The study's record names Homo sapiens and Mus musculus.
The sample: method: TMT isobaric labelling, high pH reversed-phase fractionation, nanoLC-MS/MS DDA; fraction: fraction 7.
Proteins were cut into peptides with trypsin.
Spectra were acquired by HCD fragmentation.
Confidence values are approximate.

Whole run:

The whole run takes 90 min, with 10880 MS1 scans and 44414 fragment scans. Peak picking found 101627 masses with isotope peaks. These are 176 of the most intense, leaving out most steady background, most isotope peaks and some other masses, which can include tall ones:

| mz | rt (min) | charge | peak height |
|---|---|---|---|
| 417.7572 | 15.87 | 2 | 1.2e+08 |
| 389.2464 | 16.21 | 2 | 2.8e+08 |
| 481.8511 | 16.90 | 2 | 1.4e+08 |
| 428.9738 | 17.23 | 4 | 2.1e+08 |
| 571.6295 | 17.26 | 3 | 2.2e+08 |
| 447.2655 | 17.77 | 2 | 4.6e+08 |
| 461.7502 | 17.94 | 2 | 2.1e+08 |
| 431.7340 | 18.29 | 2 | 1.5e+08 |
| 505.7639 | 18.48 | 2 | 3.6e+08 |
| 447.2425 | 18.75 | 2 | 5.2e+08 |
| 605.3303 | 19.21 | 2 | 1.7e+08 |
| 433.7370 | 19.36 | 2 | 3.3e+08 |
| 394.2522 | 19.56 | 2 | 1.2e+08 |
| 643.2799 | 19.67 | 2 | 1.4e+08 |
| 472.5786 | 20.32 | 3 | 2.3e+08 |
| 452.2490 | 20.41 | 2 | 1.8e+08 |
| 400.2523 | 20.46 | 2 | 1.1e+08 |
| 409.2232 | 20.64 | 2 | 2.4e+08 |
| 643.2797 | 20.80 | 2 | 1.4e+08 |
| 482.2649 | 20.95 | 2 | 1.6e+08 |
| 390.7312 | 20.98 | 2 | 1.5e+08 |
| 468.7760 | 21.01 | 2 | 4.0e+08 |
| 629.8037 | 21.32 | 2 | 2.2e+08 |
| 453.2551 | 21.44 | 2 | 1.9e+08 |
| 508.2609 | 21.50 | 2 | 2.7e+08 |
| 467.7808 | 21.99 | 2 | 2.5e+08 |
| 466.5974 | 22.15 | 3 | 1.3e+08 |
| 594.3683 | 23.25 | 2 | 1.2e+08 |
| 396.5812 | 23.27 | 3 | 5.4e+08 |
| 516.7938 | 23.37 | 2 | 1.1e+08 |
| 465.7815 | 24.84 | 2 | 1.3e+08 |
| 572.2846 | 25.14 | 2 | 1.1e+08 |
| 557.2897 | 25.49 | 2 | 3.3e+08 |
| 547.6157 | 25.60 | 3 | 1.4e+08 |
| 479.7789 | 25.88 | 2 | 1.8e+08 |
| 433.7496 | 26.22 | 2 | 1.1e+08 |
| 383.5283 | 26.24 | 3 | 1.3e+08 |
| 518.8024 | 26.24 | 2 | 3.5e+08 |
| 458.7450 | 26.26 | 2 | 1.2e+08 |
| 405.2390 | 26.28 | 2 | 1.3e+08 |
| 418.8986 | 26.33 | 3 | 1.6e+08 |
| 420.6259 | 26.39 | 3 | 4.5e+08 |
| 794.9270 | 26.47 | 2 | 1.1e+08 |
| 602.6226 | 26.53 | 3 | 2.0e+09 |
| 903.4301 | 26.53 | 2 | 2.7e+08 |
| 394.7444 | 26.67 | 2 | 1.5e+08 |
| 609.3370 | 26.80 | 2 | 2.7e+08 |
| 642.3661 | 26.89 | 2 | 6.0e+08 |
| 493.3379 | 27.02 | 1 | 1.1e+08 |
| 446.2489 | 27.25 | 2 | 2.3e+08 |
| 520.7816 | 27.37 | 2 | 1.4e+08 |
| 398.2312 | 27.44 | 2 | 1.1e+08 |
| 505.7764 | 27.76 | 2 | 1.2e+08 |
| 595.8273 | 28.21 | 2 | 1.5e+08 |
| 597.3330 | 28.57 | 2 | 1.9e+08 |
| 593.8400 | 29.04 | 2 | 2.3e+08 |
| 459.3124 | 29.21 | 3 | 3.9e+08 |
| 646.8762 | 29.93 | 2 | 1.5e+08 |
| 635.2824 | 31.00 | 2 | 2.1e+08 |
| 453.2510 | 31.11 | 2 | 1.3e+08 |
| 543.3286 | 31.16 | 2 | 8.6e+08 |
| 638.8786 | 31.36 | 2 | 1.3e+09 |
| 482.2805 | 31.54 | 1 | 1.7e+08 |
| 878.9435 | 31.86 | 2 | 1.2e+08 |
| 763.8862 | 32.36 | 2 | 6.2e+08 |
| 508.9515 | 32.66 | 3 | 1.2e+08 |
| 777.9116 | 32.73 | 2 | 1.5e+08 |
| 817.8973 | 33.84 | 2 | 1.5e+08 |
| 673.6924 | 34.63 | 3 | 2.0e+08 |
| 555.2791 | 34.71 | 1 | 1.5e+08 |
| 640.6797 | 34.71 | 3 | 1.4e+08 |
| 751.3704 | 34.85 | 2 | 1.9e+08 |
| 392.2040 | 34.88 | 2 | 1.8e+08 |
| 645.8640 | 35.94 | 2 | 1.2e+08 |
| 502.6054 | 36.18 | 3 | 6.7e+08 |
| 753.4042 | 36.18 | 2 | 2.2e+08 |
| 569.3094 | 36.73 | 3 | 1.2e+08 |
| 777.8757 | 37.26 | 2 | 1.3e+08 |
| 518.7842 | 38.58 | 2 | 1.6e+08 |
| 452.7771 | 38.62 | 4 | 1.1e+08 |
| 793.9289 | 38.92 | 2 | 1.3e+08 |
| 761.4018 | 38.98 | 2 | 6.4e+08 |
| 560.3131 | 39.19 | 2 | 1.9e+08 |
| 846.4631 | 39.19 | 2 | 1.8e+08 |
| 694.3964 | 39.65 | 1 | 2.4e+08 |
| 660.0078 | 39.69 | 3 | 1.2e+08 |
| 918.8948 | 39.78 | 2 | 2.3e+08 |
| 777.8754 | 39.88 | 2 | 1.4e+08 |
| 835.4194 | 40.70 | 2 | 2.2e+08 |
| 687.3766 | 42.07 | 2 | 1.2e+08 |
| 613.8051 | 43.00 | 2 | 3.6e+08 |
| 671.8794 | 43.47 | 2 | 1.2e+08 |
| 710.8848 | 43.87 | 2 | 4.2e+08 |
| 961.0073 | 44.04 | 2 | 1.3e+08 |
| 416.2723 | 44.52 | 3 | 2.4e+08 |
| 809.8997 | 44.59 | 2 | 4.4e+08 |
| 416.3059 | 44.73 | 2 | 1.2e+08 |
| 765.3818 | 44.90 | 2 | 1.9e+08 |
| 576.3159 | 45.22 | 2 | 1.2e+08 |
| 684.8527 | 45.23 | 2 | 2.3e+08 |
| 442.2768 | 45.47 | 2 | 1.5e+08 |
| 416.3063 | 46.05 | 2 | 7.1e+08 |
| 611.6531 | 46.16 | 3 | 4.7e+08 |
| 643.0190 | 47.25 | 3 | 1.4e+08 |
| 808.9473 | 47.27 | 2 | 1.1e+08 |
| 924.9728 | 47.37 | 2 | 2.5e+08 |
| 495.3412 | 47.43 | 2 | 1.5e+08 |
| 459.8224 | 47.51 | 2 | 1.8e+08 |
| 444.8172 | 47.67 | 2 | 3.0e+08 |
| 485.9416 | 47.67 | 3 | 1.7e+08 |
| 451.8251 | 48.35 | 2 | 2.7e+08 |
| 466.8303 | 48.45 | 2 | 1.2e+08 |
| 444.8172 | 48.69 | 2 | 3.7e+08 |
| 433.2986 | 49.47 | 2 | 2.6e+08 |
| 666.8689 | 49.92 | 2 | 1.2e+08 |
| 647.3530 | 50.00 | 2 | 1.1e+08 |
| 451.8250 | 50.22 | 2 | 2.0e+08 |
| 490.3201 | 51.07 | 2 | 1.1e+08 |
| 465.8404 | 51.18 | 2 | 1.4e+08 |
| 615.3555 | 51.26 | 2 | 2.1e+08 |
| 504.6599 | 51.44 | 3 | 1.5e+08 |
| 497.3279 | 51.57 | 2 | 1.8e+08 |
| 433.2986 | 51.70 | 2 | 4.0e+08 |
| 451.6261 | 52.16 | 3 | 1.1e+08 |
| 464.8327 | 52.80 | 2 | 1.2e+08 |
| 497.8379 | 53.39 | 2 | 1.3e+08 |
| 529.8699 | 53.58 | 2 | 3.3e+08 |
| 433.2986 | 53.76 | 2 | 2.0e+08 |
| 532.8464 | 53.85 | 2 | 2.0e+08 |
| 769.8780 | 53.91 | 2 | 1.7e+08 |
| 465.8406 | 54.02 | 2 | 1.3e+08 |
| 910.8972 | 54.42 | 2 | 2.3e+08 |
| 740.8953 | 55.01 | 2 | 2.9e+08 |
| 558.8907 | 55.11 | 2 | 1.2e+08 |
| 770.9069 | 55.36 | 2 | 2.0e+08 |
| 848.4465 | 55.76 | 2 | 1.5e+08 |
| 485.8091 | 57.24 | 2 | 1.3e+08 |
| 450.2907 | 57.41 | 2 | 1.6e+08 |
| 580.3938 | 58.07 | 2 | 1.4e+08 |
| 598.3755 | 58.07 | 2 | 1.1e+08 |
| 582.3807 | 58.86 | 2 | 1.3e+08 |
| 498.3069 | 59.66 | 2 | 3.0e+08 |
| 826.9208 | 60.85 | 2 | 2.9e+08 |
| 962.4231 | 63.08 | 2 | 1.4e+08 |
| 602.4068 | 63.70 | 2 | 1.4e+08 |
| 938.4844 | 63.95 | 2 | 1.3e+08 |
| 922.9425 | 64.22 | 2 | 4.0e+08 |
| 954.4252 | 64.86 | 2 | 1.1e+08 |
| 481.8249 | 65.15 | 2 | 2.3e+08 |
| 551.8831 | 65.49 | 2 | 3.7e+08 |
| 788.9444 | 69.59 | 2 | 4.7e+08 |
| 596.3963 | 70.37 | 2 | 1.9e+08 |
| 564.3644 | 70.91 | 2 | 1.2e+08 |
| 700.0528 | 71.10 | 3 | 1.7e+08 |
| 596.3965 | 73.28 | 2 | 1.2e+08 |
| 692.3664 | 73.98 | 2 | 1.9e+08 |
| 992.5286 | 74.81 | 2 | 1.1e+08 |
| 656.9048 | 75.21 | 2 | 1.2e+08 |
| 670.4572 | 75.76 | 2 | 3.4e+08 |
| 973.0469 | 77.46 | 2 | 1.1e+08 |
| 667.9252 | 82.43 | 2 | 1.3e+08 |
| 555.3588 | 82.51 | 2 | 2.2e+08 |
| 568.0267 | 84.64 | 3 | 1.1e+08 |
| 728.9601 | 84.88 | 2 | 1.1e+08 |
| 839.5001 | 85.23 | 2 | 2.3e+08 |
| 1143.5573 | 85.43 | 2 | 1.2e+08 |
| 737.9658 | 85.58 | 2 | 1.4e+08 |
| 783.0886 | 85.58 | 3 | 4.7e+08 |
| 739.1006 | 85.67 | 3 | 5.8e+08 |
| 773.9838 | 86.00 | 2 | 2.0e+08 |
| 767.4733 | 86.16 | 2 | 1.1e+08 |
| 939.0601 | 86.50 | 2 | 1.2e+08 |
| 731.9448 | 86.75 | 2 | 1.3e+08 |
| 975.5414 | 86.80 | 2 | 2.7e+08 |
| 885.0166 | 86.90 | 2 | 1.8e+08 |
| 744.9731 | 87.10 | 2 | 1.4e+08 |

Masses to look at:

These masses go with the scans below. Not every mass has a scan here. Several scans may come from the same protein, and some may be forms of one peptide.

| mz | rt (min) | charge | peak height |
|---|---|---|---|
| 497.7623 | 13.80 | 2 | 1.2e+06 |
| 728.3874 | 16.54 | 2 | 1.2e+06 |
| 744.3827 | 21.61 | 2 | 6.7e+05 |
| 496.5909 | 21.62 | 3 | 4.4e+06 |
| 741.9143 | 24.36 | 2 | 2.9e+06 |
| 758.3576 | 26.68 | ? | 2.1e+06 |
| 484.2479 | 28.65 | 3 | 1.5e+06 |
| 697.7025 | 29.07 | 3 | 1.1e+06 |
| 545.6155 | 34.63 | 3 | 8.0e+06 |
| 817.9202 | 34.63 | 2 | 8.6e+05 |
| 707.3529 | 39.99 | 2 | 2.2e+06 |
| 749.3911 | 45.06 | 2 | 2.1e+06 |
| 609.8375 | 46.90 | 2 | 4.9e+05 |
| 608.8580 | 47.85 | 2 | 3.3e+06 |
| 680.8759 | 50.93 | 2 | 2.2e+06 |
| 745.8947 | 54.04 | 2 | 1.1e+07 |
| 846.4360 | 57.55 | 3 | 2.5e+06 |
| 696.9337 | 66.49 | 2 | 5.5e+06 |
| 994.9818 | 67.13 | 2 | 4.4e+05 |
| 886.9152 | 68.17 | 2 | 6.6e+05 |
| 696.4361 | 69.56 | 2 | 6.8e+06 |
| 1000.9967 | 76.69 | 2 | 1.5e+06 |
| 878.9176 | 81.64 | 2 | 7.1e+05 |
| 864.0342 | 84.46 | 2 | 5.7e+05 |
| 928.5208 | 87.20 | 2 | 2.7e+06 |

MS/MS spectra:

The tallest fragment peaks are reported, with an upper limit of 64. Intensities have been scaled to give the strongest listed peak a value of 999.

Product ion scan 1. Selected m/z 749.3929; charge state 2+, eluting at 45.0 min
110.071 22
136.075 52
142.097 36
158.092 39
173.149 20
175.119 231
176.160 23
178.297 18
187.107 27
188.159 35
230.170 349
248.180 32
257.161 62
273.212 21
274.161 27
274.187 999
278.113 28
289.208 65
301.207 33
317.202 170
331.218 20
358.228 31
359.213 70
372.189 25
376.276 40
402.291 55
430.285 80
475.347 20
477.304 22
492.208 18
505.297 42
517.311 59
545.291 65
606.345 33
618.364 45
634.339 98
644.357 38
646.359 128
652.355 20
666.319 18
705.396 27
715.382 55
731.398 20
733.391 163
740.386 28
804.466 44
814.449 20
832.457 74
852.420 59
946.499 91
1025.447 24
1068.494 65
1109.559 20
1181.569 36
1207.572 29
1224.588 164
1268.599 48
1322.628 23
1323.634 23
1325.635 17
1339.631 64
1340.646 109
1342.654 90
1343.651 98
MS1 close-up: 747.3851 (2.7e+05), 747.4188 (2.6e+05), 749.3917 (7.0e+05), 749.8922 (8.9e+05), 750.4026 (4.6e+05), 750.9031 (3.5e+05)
Ranking:
1. [TMT6plex]-SISESVNYDVR 0.99
Source protein: Nuclear pore complex protein Nup133 (Nup133, Q8R0G9)
Annotated peaks:
175.119 y1
274.187 y2
666.319 y5
852.420 y7
1068.494 y9
1181.569 y10
317.202 b1
430.285 b2
517.311 b3
646.359 b4
733.391 b5
832.457 b6
946.499 b7
1109.559 b8
1224.588 b9
158.092 y1-NH3
257.161 y2-NH3
372.189 y3-NH3
715.382 b5-H2O
814.449 b6-H2O
1207.572 b9-NH3
289.208 a1
402.291 a2
618.364 a4
705.396 a5
804.466 a6
740.386 prec-H2O 2+
187.107 int. SV
278.113 int. NY
492.208 int. VNYD
136.075 imm(Y)
230.170 whole tag

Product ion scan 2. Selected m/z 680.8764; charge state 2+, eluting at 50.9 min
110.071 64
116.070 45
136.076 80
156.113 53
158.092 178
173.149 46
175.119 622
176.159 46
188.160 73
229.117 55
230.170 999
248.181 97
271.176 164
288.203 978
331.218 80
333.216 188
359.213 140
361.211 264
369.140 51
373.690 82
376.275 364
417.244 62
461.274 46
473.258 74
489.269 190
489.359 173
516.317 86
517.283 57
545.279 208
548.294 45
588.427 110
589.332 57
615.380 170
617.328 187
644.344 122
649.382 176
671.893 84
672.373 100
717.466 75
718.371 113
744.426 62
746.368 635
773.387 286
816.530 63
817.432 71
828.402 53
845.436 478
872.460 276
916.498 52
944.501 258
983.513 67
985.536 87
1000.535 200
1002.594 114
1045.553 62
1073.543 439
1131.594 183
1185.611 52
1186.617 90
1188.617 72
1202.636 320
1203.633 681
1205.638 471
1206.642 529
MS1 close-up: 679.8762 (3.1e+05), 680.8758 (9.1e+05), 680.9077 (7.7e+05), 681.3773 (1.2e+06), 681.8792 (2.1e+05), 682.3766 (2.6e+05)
Ranking:
1. [TMT6plex]-MQQEVVELR 0.99
Source protein: Targeting protein for Xklp2 (Tpx2, A2APB8)
Annotated peaks:
175.119 y1
288.203 y2
417.244 y3
516.317 y4
615.380 y5
744.426 y6
1000.535 y8
361.211 b1
489.269 b2
617.328 b3
746.368 b4
845.436 b5
944.501 b6
1073.543 b7
1186.617 b8
158.092 y1-NH3
271.176 y2-NH3
983.513 y8-NH3
828.402 b5-NH3
333.216 a1
461.274 a2
589.332 a3
718.371 a4
1045.553 a7
672.373 prec-NH3 2+
229.117 int. EV
230.170 whole tag

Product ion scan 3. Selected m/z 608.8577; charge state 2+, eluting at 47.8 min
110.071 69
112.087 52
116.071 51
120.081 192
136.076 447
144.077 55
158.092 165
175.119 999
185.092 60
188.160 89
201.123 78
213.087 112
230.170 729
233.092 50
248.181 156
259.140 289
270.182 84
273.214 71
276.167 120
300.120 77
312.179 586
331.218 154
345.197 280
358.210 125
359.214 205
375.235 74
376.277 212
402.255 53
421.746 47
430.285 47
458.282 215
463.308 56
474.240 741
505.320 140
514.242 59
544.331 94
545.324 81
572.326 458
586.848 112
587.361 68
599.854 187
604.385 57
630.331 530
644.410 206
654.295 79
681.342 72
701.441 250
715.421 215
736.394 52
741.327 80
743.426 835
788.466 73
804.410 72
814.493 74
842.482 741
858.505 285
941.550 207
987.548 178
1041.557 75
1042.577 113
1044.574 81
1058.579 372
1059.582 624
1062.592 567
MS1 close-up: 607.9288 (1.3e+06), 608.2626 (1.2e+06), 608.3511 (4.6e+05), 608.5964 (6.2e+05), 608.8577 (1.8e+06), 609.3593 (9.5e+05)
Ranking:
1. [TMT6plex]-EDVGLVVTR 0.99
Source protein: VPS10 domain-containing receptor SorCS2 (Sorcs2, Q9EPR5)
Annotated peaks:
175.119 y1
276.167 y2
375.235 y3
644.410 y6
858.505 y8
359.214 b1
474.240 b2
630.331 b4
842.482 b6
941.550 b7
158.092 y1-NH3
259.140 y2-NH3
358.210 y3-NH3
331.218 a1
814.493 a6
599.854 prec-H2O 2+
201.123 int. VT
270.182 int. VGL
112.087 imm(R-NH3)
230.170 whole tag

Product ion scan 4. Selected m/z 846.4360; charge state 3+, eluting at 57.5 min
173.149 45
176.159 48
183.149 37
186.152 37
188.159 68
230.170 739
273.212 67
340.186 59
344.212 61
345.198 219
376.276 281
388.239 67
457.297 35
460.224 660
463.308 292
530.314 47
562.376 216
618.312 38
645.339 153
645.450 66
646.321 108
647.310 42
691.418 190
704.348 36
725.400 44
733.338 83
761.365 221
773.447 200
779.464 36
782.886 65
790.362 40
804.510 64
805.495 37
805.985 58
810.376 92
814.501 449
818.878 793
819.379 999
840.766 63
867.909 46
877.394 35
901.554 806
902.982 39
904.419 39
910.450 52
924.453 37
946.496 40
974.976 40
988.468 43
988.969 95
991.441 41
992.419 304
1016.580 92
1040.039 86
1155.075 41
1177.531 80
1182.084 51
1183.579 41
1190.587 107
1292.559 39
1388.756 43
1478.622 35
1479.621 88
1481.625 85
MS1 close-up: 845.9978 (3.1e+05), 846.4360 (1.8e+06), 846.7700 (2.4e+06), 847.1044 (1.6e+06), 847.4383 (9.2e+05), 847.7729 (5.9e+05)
Ranking:
1. [TMT6plex]-DDWSGSDGK[TMT6plex]DDPIEVSK[TMT6plex] 0.99
Source protein: Nuclear pore complex protein Nup133 (Nup133, Q8R0G9)
Annotated peaks:
376.276 y1
463.308 y2
562.376 y3
691.418 y4
804.510 y5
901.554 y6
1016.580 y7
773.447 y10 2+
902.982 y13 2+
946.496 y14 2+
345.198 b1
460.224 b2
733.338 b4
790.362 b5
877.394 b6
992.419 b7
761.365 b10 2+
818.878 b11 2+
988.468 b14 2+
618.312 a3
840.766 prec-NH3 3+
340.186 int. PIE
530.314 int. DGK[TMT6plex]
645.339 int. DGK[TMT6plex]D
230.170 whole tag
819.379 b11 2+ isotope
988.969 b14 2+ isotope

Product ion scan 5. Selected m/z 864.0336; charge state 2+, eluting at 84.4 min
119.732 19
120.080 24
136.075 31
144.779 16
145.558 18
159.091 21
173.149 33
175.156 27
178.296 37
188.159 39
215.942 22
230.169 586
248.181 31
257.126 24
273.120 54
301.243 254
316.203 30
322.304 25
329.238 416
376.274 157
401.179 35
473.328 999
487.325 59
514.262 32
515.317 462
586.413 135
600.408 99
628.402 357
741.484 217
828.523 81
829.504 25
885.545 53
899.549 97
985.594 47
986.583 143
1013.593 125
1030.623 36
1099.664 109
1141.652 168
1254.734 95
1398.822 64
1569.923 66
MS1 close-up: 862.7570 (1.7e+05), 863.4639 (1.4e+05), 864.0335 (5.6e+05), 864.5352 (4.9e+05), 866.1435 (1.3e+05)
Ranking:
1. [TMT6plex]-VWIISGQQLPK[TMT6plex] 0.99
Source protein: 1-phosphatidylinositol 4,5-bisphosphate phosphodiesterase delta-1 (Plcd1, Q8R3B1)
Annotated peaks:
376.274 y1
473.328 y2
586.413 y3
899.549 y6
986.583 y7
1099.664 y8
1398.822 y10
329.238 b1
515.317 b2
628.402 b3
741.484 b4
828.523 b5
885.545 b6
1013.593 b7
1141.652 b8
1254.734 b9
301.243 a1
487.325 a2
600.408 a3
257.126 int. QQ
273.120 int. SGQ
401.179 int. SGQQ
159.091 imm(W)
230.169 whole tag

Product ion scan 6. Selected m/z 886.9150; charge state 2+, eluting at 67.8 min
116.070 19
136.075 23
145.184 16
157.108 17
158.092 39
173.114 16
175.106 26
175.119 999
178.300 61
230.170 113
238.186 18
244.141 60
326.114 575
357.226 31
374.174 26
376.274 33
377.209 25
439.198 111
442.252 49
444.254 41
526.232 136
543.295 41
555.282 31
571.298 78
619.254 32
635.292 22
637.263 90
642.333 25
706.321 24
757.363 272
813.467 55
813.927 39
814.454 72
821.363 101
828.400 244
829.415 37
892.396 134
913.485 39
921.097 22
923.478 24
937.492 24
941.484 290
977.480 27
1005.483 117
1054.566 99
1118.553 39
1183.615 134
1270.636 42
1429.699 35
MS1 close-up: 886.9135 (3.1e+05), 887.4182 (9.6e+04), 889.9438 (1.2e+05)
Ranking:
1. [TMT6plex]-M[Oxidation]EEADALIESLC[Trioxidation]R 0.90
Source protein: 26S proteasome non-ATPase regulatory subunit 1 (Psmd1, Q3TXS7)
Annotated peaks:
175.119 y1
326.114 y2
439.198 y3
526.232 y4
377.209 b1
635.292 b3
706.321 b4
821.363 b5
892.396 b6
1005.483 b7
1118.553 b8
157.108 y1-H2O
158.092 y1-NH3
637.263 y5-H2O
442.252 b2-CH4SO
571.298 b3-CH4SO
642.333 b4-CH4SO
757.363 b5-CH4SO
828.400 b6-CH4SO
941.484 b7-CH4SO
1054.566 b8-CH4SO
1183.615 b9-CH4SO
1270.636 b10-CH4SO
1429.699 b11-H2O
977.480 a7
230.170 whole tag

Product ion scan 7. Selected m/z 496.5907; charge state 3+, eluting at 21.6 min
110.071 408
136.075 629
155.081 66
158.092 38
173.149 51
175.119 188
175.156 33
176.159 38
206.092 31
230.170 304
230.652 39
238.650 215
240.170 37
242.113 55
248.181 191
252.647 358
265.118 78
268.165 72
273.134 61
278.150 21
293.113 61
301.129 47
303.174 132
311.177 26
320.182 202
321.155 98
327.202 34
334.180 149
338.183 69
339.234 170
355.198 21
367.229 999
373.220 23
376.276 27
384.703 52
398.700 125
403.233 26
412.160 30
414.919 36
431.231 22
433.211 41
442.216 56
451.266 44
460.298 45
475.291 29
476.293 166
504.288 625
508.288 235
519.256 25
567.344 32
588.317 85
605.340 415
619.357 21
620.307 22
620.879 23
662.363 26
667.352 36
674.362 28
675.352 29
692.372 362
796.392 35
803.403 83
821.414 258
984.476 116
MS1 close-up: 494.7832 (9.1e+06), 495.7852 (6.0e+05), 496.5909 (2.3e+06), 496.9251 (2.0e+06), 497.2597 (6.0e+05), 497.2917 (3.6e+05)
Ranking:
1. [TMT6plex]-HHYESPGIYR 0.99
Source protein: VPS10 domain-containing receptor SorCS2 (Sorcs2, Q9EPR5)
Annotated peaks:
175.119 y1
338.183 y2
451.266 y3
508.288 y4
605.340 y5
303.174 y5 2+
692.372 y6
821.414 y7
984.476 y8
367.229 b1
504.288 b2
252.647 b2 2+
667.352 b3
334.180 b3 2+
796.392 b4
398.700 b4 2+
442.216 b5 2+
519.256 b7 2+
158.092 y1-NH3
321.155 y2-NH3
588.317 y5-NH3
674.362 y6-H2O
675.352 y6-NH3
803.403 y7-H2O
433.211 b5-H2O 2+
339.234 a1
476.293 a2
155.081 int. PG
242.113 int. SPG
265.118 int. YE-CO
268.165 int. PGI
273.134 int. HY-CO
293.113 int. YE
301.129 int. HY
355.198 int. SPGI
431.231 int. PGIY
110.071 imm(H)
136.075 imm(Y)
230.170 whole tag

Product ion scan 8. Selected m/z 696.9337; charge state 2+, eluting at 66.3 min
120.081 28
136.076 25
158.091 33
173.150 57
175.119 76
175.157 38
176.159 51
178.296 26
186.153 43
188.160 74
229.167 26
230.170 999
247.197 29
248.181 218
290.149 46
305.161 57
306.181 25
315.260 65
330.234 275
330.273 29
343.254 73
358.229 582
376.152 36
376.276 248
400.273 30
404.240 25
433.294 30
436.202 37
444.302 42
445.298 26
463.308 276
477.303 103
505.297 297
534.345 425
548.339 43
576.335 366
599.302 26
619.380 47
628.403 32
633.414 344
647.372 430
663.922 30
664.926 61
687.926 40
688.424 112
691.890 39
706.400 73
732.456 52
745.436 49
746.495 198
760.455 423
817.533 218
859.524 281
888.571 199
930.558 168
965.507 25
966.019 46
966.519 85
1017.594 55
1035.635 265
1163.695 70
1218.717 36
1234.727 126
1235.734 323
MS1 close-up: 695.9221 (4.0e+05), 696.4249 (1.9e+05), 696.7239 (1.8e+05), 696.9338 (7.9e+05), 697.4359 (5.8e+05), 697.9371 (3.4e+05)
Ranking:
1. [TMT6plex]-QFAALVASK[TMT6plex] 0.99
Source protein: 26S proteasome non-ATPase regulatory subunit 1 (Psmd1, Q3TXS7)
Annotated peaks:
376.276 y1
463.308 y2
534.345 y3
633.414 y4
746.495 y5
817.533 y6
888.571 y7
1035.635 y8
358.229 b1
505.297 b2
576.335 b3
647.372 b4
760.455 b5
859.524 b6
930.558 b7
1017.594 b8
445.298 y2-H2O
330.234 a1
477.303 a2
548.339 a3
619.380 a4
732.456 a5
687.926 prec-H2O 2+
688.424 prec-NH3 2+
290.149 int. FAA
120.081 imm(F)
230.170 whole tag

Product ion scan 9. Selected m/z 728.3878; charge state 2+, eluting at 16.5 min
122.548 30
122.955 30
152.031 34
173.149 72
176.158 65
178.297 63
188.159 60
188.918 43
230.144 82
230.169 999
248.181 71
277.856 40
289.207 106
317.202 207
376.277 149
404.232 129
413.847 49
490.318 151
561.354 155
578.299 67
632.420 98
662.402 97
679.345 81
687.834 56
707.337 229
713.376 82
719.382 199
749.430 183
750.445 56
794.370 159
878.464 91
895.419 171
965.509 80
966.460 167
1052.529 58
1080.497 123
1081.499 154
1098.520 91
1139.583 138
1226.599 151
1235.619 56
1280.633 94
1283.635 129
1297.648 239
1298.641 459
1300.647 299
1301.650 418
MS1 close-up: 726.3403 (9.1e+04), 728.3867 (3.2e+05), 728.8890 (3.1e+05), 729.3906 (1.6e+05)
Ranking:
1. [TMT6plex]-SSSSESTANK[TMT6plex] 0.99
Source protein: VPS10 domain-containing receptor SorCS2 (Sorcs2, Q9EPR5)
Annotated peaks:
376.277 y1
490.318 y2
561.354 y3
662.402 y4
749.430 y5
878.464 y6
965.509 y7
1052.529 y8
1139.583 y9
317.202 b1
404.232 b2
578.299 b4
707.337 b5
794.370 b6
895.419 b7
966.460 b8
1080.497 b9
289.207 a1
679.345 a5
719.382 prec-H2O 2+
230.169 whole tag
1081.499 b9 isotope

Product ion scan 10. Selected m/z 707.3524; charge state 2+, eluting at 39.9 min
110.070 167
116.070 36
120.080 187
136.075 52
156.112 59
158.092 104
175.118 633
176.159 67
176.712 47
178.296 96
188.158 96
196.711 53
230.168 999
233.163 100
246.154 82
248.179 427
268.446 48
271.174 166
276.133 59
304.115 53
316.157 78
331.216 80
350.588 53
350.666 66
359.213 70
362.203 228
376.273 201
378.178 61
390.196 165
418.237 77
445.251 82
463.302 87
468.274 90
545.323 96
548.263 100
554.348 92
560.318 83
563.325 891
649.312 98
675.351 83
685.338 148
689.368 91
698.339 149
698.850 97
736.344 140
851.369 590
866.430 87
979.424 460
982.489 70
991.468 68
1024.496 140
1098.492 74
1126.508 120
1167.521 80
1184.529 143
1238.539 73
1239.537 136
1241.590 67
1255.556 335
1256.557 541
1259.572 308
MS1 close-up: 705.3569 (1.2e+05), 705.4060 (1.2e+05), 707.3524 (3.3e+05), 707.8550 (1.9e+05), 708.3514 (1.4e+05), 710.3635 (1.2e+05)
Ranking:
1. [TMT6plex]-C[Carbamidomethyl]GTTSDQFLR 0.99
Source protein: 26S proteasome non-ATPase regulatory subunit 1 (Psmd1, Q3TXS7)
Annotated peaks:
175.118 y1
563.325 y4
866.430 y7
1024.496 y9
390.196 b1
548.263 b3
649.312 b4
736.344 b5
851.369 b6
979.424 b7
158.092 y1-NH3
271.174 y2-NH3
418.237 y3-NH3
362.203 a1
698.339 prec-H2O 2+
276.133 int. QF
120.080 imm(F)
230.168 whole tag

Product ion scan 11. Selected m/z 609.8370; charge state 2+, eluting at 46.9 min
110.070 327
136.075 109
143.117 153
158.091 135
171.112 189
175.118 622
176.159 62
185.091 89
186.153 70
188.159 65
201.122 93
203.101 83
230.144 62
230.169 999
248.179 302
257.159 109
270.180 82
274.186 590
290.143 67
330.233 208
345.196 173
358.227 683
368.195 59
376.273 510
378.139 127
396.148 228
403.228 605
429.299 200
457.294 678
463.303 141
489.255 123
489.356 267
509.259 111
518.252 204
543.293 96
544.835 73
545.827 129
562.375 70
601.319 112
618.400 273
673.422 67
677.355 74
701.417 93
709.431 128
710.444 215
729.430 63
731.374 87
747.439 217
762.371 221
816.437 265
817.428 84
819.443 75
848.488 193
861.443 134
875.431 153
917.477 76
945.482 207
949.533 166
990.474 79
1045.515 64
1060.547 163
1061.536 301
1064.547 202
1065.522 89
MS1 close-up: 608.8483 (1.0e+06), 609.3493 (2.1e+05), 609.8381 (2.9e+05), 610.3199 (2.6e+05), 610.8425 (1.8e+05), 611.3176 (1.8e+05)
Ranking:
1. [TMT6plex]-QVPFN[Deamidated]EVR 0.99
Source protein: RNA-binding protein FXR1 (Fxr1, Q61584)
Annotated peaks:
175.118 y1
274.186 y2
403.228 y3
518.252 y4
762.371 y6
861.443 y7
358.227 b1
457.294 b2
701.417 b4
816.437 b5
945.482 b6
158.091 y1-NH3
257.159 y2-NH3
330.233 a1
429.299 a2
673.422 a4
601.319 prec-NH3 2+
230.169 whole tag

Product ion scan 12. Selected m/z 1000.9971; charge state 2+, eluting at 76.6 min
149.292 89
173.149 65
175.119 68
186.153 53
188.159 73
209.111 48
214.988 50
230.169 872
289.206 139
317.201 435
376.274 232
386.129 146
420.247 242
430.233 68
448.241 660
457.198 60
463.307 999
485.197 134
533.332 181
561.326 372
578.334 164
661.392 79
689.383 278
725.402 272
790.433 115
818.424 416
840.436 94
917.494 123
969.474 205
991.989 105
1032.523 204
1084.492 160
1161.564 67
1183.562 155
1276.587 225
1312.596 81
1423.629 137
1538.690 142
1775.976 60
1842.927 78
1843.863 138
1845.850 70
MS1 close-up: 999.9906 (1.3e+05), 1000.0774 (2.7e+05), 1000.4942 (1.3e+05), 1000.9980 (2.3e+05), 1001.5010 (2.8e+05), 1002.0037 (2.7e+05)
Ranking:
1. [TMT6plex]-SMIQEVDEDFDSK[TMT6plex] 0.99
Source protein: EF hand domain containing 2 (Efhd2, Q8C845)
Annotated peaks:
376.274 y1
463.307 y2
578.334 y3
725.402 y4
840.436 y5
969.474 y6
1084.492 y7
1183.562 y8
1312.596 y9
317.201 b1
448.241 b2
561.326 b3
689.383 b4
818.424 b5
917.494 b6
1032.523 b7
1161.564 b8
1276.587 b9
1538.690 b11
1423.629 y10-NH3
430.233 b2-H2O
289.206 a1
420.247 a2
533.332 a3
661.392 a4
790.433 a5
991.989 prec-H2O 2+
230.169 whole tag

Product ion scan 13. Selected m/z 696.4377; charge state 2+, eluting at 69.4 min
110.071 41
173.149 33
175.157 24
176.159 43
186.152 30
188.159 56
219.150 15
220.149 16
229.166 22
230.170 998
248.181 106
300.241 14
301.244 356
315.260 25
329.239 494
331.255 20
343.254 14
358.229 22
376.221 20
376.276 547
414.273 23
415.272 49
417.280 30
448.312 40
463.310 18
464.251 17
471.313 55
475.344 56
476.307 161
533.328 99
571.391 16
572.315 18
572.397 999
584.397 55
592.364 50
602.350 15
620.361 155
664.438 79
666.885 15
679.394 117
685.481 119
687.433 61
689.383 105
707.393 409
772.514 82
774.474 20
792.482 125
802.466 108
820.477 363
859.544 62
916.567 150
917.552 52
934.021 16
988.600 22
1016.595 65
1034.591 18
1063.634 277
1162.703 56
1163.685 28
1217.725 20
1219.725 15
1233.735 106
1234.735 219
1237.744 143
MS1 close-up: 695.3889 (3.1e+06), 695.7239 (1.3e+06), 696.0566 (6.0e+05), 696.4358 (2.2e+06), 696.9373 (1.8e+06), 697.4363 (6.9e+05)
Ranking:
1. [TMT6plex]-VFGSSLPVK[TMT6plex] 0.99
Source protein: Nuclear pore complex protein Nup133 (Nup133, Q8R0G9)
Annotated peaks:
376.276 y1
475.344 y2
572.397 y3
685.481 y4
772.514 y5
859.544 y6
916.567 y7
1063.634 y8
329.239 b1
476.307 b2
533.328 b3
620.361 b4
707.393 b5
820.477 b6
1016.595 b8
602.350 b4-H2O
689.383 b5-H2O
802.466 b6-H2O
301.244 a1
448.312 a2
592.364 a4
679.394 a5
792.482 a6
988.600 a8
687.433 prec-H2O 2+
230.170 whole tag

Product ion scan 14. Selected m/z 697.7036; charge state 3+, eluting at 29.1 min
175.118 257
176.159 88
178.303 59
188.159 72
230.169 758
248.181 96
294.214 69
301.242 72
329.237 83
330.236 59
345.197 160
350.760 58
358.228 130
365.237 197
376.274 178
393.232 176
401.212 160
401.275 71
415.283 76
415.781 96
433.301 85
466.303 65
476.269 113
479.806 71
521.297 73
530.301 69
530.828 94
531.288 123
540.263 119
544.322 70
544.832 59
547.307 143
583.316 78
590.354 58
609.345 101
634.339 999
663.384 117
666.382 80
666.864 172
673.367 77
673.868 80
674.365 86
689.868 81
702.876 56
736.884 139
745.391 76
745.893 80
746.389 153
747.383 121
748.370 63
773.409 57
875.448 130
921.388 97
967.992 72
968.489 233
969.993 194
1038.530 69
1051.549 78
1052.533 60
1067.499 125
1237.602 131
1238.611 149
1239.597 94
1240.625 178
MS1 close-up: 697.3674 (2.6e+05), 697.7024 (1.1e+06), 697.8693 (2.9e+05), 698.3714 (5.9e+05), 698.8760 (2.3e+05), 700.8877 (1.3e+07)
Ranking:
1. [TMT6plex]-K[TMT6plex]LEEEEEGSAPATSR 0.85
Source protein: Targeting protein for Xklp2 (Tpx2, A2APB8)
Annotated peaks:
175.118 y1
531.288 y5
746.389 y8
294.214 b1 2+
350.760 b2 2+
415.283 b3 2+
479.806 b4 2+
544.322 b5 2+
673.367 b7 2+
745.391 b9 2+
736.884 b9-NH3 2+
230.169 whole tag
673.868 b7 2+ isotope
674.365 b7 2+ 2nd isotope
745.893 b9 2+ isotope

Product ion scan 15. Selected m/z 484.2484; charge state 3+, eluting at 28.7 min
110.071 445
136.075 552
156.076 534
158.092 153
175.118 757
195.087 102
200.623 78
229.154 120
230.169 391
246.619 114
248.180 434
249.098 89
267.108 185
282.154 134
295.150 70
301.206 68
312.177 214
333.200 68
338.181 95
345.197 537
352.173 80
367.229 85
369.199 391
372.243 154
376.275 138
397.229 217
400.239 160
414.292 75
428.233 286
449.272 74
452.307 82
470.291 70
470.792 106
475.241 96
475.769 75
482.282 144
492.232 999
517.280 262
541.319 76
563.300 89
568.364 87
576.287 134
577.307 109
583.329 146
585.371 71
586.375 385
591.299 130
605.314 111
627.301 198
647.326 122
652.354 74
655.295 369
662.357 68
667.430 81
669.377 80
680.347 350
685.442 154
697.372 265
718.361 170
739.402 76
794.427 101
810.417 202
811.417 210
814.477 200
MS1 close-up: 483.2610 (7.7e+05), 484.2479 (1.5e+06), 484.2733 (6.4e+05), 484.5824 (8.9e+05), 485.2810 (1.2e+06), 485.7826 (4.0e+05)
Ranking:
1. [TMT6plex]-DM[Oxidation]LQAATHYR 0.99
Source protein: Nuclear pore complex protein Nup133 (Nup133, Q8R0G9)
Annotated peaks:
175.118 y1
338.181 y2
475.241 y3
576.287 y4
647.326 y5
718.361 y6
345.197 b1
492.232 b2
605.314 b3
158.092 y1-NH3
428.233 b2-CH4SO
541.319 b3-CH4SO
669.377 b4-CH4SO
110.071 imm(H)
136.075 imm(Y)
230.169 whole tag
Likely co-fragmented peptide: [TMT6plex]-DM[Oxidation]YVNTIGHR, 3+, precursor 484.25. Ions: y2 312.177, y3 369.199, y4 482.282, y5 583.329, b3 655.295, y6 697.372

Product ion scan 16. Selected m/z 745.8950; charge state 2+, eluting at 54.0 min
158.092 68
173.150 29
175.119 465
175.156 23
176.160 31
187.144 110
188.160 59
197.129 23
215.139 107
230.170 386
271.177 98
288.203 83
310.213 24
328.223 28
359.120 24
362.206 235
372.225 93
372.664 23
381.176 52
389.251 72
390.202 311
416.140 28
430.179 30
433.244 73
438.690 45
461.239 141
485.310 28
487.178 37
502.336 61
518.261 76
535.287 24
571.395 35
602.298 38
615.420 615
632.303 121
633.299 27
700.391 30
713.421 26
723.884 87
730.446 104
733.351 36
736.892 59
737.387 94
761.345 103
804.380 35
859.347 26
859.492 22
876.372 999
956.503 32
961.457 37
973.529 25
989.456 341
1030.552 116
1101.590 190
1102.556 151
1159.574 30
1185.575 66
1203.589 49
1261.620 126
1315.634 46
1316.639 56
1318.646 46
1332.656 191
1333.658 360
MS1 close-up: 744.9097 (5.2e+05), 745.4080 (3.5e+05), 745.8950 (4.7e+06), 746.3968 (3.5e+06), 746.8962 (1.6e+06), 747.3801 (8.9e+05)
Ranking:
1. [TMT6plex]-C[Carbamidomethyl]AGNEDIITLR 0.99
Source protein: Proliferating cell nuclear antigen (Pcna, P17918)
Annotated peaks:
175.119 y1
288.203 y2
389.251 y3
502.336 y4
615.420 y5
730.446 y6
859.492 y7
973.529 y8
1030.552 y9
1101.590 y10
390.202 b1
461.239 b2
518.261 b3
632.303 b4
761.345 b5
876.372 b6
989.456 b7
1203.589 b9
158.092 y1-NH3
271.177 y2-NH3
372.225 y3-NH3
485.310 y4-NH3
713.421 y6-NH3
956.503 y8-NH3
859.347 b6-NH3
1185.575 b9-H2O
362.206 a1
433.244 a2
733.351 a5
961.457 a7
736.892 prec-H2O 2+
737.387 prec-NH3 2+
187.144 int. IT-CO
197.129 int. IT-H2O
215.139 int. IT
310.213 int. IIT-H2O
328.223 int. IIT
359.120 int. NED
416.140 int. GNED
230.170 whole tag

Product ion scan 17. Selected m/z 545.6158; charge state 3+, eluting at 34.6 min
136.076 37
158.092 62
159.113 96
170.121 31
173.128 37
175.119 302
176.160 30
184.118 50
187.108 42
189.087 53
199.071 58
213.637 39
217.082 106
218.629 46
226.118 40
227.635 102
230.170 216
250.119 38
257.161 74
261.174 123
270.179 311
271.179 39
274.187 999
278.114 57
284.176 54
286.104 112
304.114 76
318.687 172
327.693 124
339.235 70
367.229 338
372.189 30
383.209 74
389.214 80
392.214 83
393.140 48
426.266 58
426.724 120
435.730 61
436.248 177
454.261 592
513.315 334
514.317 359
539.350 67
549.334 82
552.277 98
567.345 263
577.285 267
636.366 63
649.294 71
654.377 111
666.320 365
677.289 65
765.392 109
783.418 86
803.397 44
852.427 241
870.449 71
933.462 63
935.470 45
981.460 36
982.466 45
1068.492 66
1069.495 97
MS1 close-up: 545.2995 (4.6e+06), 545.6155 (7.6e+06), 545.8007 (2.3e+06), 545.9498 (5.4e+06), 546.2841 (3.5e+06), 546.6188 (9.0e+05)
Against scan 1, the neutral mass is about 137.05 Da heavier. The peaks in common include that scan's y1, y2, y5, y7 and y9. Shifted by that mass: scan 1's b1 to 454.261 (b2 here), b2 to 567.345 (b3 here), b3 to 654.377 (b4 here), b4 to 783.418 (b5 here), b5 to 870.449 (b6 here).
Ranking:
1. [TMT6plex]-HSISESVNYDVR 0.99
Source protein: Nuclear pore complex protein Nup133 (Nup133, Q8R0G9)
Annotated peaks:
175.119 y1
274.187 y2
389.214 y3
552.277 y4
666.320 y5
765.392 y6
852.427 y7
981.460 y8
1068.492 y9
367.229 b1
184.118 b1 2+
454.261 b2
227.635 b2 2+
567.345 b3
284.176 b3 2+
654.377 b4
327.693 b4 2+
783.418 b5
392.214 b5 2+
870.449 b6
435.730 b6 2+
158.092 y1-NH3
257.161 y2-NH3
372.189 y3-NH3
649.294 y5-NH3
436.248 b2-H2O
218.629 b2-H2O 2+
549.334 b3-H2O
636.366 b4-H2O
318.687 b4-H2O 2+
383.209 b5-H2O 2+
426.724 b6-H2O 2+
339.235 a1
426.266 a2
539.350 a3
159.113 int. SV-CO
187.108 int. SV
189.087 int. SE-CO
199.071 int. SE-H2O
217.082 int. SE
250.119 int. NY-CO
278.114 int. NY
286.104 int. SES-H2O
304.114 int. SES
393.140 int. NYD
136.076 imm(Y)
230.170 whole tag

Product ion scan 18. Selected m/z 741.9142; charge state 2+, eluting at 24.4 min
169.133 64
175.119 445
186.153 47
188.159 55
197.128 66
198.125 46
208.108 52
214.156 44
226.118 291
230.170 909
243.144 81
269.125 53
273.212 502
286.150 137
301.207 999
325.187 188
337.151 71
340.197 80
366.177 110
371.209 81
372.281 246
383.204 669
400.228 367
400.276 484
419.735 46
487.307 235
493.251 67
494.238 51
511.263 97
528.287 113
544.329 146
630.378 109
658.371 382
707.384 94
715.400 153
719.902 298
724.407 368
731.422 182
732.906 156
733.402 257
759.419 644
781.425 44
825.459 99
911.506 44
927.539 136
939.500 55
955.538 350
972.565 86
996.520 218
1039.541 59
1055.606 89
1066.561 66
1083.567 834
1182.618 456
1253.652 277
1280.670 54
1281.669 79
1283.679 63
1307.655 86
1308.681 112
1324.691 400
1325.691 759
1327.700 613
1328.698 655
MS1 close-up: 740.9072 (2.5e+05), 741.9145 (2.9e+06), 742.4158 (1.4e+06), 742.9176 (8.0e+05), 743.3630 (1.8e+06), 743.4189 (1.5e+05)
Ranking:
1. [TMT6plex]-AVSGNTPVQPQR 0.99
Source protein: Targeting protein for Xklp2 (Tpx2, A2APB8)
Annotated peaks:
175.119 y1
400.228 y3
528.287 y4
724.407 y6
825.459 y7
939.500 y8
996.520 y9
1182.618 y11
301.207 b1
400.276 b2
487.307 b3
544.329 b4
658.371 b5
759.419 b6
955.538 b8
286.150 y2-NH3
383.204 y3-NH3
511.263 y4-NH3
707.384 y6-NH3
1066.561 b9-NH3
273.212 a1
372.281 a2
630.378 a5
731.422 a6
927.539 a8
732.906 prec-H2O 2+
733.402 prec-NH3 2+
169.133 int. PV-CO
197.128 int. PV
198.125 int. QP-CO
226.118 int. QP
325.187 int. PVQ
230.170 whole tag

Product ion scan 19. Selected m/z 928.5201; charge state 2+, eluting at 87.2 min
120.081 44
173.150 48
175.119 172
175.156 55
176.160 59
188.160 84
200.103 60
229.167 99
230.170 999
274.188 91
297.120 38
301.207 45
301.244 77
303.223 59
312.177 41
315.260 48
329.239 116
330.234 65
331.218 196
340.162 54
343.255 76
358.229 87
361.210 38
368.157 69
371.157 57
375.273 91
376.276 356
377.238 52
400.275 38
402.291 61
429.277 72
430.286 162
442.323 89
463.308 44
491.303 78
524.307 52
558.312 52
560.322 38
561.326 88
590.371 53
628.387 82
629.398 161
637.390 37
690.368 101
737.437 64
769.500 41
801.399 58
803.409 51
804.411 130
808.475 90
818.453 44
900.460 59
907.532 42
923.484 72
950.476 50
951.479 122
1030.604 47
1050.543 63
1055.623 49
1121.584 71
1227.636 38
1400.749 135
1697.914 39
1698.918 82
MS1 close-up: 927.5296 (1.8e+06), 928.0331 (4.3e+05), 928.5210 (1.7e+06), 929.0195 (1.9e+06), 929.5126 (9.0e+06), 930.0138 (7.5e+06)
Ranking:
1. [TMT6plex]-QAEENVVIDILEVR 0.90
Source protein: VPS10 domain-containing receptor SorCS2 (Sorcs2, Q9EPR5)
Annotated peaks:
175.119 y1
274.188 y2
629.398 y5
358.229 b1
558.312 b3
801.399 b5
900.460 b6
1227.636 b9
330.234 a1
230.170 whole tag
Likely co-fragmented peptide: [TMT6plex]-TVMENFVAFVDK[TMT6plex], 2+, precursor 929.51. Ions: y1 376.276, b2 430.286, y2 491.303, b3 561.326, y3 590.371, b4 690.368, y4 737.437, b5 804.411, y5 808.475, b6 951.479, b7 1050.543, b8 1121.584

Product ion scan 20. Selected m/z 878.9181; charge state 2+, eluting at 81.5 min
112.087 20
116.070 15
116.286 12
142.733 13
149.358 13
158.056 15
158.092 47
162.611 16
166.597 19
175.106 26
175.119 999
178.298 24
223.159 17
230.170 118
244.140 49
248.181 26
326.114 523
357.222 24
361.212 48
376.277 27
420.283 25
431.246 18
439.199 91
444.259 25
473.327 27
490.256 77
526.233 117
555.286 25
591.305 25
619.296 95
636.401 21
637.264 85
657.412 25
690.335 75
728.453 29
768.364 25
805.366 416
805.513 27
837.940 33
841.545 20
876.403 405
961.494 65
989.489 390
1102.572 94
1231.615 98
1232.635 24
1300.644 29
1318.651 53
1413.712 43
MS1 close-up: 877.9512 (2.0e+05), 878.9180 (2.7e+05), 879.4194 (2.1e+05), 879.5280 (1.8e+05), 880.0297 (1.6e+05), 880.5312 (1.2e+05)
Relative to scan 6, this peptide measures about 15.99 Da lighter. The peaks in common include that scan's y1, y2, y3 and y4. Shifted by that mass: scan 6's b1 to 361.212, b3 to 619.296, b4 to 690.335, b5 to 805.366, b6 to 876.403.
Ranking:
1. [TMT6plex]-MEEADALIESLC[Trioxidation]R 0.90
Source protein: 26S proteasome non-ATPase regulatory subunit 1 (Psmd1, Q3TXS7)
Annotated peaks:
175.119 y1
326.114 y2
439.199 y3
526.233 y4
768.364 y6
361.212 b1
490.256 b2
619.296 b3
690.335 b4
805.366 b5
876.403 b6
989.489 b7
1102.572 b8
1231.615 b9
1318.651 b10
158.092 y1-NH3
637.264 y5-H2O
1300.644 b10-H2O
1413.712 b11-H2O
591.305 a3
961.494 a7
112.087 imm(R-NH3)
230.170 whole tag

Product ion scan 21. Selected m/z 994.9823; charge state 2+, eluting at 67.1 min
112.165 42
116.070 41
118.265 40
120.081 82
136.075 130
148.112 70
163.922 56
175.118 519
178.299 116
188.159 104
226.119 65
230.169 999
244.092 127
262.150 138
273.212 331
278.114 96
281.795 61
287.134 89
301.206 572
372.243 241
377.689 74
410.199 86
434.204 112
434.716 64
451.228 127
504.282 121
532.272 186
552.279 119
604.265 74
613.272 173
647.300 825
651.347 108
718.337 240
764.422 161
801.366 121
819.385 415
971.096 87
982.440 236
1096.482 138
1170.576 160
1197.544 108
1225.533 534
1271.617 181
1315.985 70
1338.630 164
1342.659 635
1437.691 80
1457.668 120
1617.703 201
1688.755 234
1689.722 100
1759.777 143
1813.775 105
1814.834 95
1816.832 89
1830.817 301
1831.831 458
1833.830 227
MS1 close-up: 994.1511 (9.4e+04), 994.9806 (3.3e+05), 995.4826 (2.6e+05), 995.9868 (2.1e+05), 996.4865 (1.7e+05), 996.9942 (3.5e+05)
Ranking:
1. [TMT6plex]-AAC[Carbamidomethyl]DATYNEIVTFER 0.99
Source protein: RNA-binding protein FXR1 (Fxr1, Q61584)
Annotated peaks:
175.118 y1
451.228 y3
552.279 y4
651.347 y5
764.422 y6
1170.576 y9
1271.617 y10
1342.659 y11
1457.668 y12
1617.703 y13
1688.755 y14
301.206 b1
372.243 b2
532.272 b3
647.300 b4
718.337 b5
819.385 b6
982.440 b7
1096.482 b8
1225.533 b9
1338.630 b10
1437.691 b11
1814.834 b14
287.134 y2-NH3
434.204 y3-NH3
801.366 b6-H2O
273.212 a1
504.282 a3
1197.544 a9
244.092 int. NE
278.114 int. YN
120.081 imm(F)
136.075 imm(Y)
230.169 whole tag

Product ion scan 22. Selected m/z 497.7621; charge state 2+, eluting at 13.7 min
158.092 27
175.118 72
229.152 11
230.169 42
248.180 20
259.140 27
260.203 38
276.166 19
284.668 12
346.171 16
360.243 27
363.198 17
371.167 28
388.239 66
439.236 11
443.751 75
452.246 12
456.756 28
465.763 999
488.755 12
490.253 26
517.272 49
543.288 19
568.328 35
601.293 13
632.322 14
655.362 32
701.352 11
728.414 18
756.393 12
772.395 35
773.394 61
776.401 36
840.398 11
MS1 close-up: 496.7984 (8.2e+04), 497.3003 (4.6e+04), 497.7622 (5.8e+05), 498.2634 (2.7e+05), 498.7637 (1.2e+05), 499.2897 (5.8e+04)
Ranking:
1. [TMT6plex]-GTPM[Oxidation]STR 0.98
Source protein: Nuclear pore complex protein Nup133 (Nup133, Q8R0G9)
Annotated peaks:
175.118 y1
276.166 y2
363.198 y3
388.239 b2
632.322 b4
158.092 y1-NH3
259.140 y2-NH3
346.171 y3-NH3
543.288 y5-CH4SO
568.328 b4-CH4SO
655.362 b5-CH4SO
701.352 b5-H2O
360.243 a2
465.763 prec-CH4SO 2+
488.755 prec-H2O 2+
230.169 whole tag

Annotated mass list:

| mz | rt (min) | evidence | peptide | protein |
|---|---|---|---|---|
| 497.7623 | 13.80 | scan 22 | [TMT6plex]-GTPM[Oxidation]STR | Nup133 |
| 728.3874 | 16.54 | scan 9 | [TMT6plex]-SSSSESTANK[TMT6plex] | Sorcs2 |
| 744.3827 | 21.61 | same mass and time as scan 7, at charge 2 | [TMT6plex]-HHYESPGIYR | Sorcs2 |
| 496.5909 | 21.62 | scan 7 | [TMT6plex]-HHYESPGIYR | Sorcs2 |
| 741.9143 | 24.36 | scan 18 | [TMT6plex]-AVSGNTPVQPQR | Tpx2 |
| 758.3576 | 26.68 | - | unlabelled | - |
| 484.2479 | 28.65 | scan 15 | [TMT6plex]-DM[Oxidation]LQAATHYR | Nup133 |
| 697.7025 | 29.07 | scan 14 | [TMT6plex]-K[TMT6plex]LEEEEEGSAPATSR | Tpx2 |
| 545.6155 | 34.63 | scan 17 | [TMT6plex]-HSISESVNYDVR | Nup133 |
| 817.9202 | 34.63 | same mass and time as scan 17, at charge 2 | [TMT6plex]-HSISESVNYDVR | Nup133 |
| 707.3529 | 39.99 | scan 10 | [TMT6plex]-C[Carbamidomethyl]GTTSDQFLR | Psmd1 |
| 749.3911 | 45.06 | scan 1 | [TMT6plex]-SISESVNYDVR | Nup133 |
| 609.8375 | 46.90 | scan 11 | [TMT6plex]-QVPFN[Deamidated]EVR | Fxr1 |
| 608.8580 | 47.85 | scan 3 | [TMT6plex]-EDVGLVVTR | Sorcs2 |
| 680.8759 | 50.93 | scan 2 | [TMT6plex]-MQQEVVELR | Tpx2 |
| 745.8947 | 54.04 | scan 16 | [TMT6plex]-C[Carbamidomethyl]AGNEDIITLR | Pcna |
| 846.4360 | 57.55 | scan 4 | [TMT6plex]-DDWSGSDGK[TMT6plex]DDPIEVSK[TMT6plex] | Nup133 |
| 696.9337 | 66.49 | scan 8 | [TMT6plex]-QFAALVASK[TMT6plex] | Psmd1 |
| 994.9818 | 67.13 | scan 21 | [TMT6plex]-AAC[Carbamidomethyl]DATYNEIVTFER | Fxr1 |
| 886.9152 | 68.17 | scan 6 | [TMT6plex]-M[Oxidation]EEADALIESLC[Trioxidation]R | Psmd1 |
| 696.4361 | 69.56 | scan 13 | [TMT6plex]-VFGSSLPVK[TMT6plex] | Nup133 |
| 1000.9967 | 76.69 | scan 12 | [TMT6plex]-SMIQEVDEDFDSK[TMT6plex] | Efhd2 |
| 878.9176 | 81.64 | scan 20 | [TMT6plex]-MEEADALIESLC[Trioxidation]R | Psmd1 |
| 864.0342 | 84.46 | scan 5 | [TMT6plex]-VWIISGQQLPK[TMT6plex] | Plcd1 |
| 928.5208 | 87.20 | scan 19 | [TMT6plex]-QAEENVVIDILEVR | Sorcs2 |

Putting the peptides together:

- Scans 1, 4, 13, 15, 17 and 22: 6 peptides of Nuclear pore complex protein Nup133 (Nup133, Q8R0G9). These scans cover residues 70-90, 630-636, 733-742 and 1080-1096 of its 1155 residues.
- Scans 2, 14 and 18: 3 peptides of Targeting protein for Xklp2 (Tpx2, A2APB8). These scans cover residues 108-119, 168-182 and 223-231 of its 745 residues.
- Scans 3, 7, 9 and 19: 4 peptides of VPS10 domain-containing receptor SorCS2 (Sorcs2, Q9EPR5). These scans cover residues 436-449, 715-724, 840-849 and 982-990 of its 1159 residues.
- Scans 6, 8, 10 and 20: 3 peptides of 26S proteasome non-ATPase regulatory subunit 1 (Psmd1, Q3TXS7). These scans cover residues 58-66, 378-387 and 560-572 of its 953 residues.
- Scans 11 and 21: 2 peptides of RNA-binding protein FXR1 (Fxr1, Q61584). These scans cover residues 41-48 and 97-111 of its 677 residues.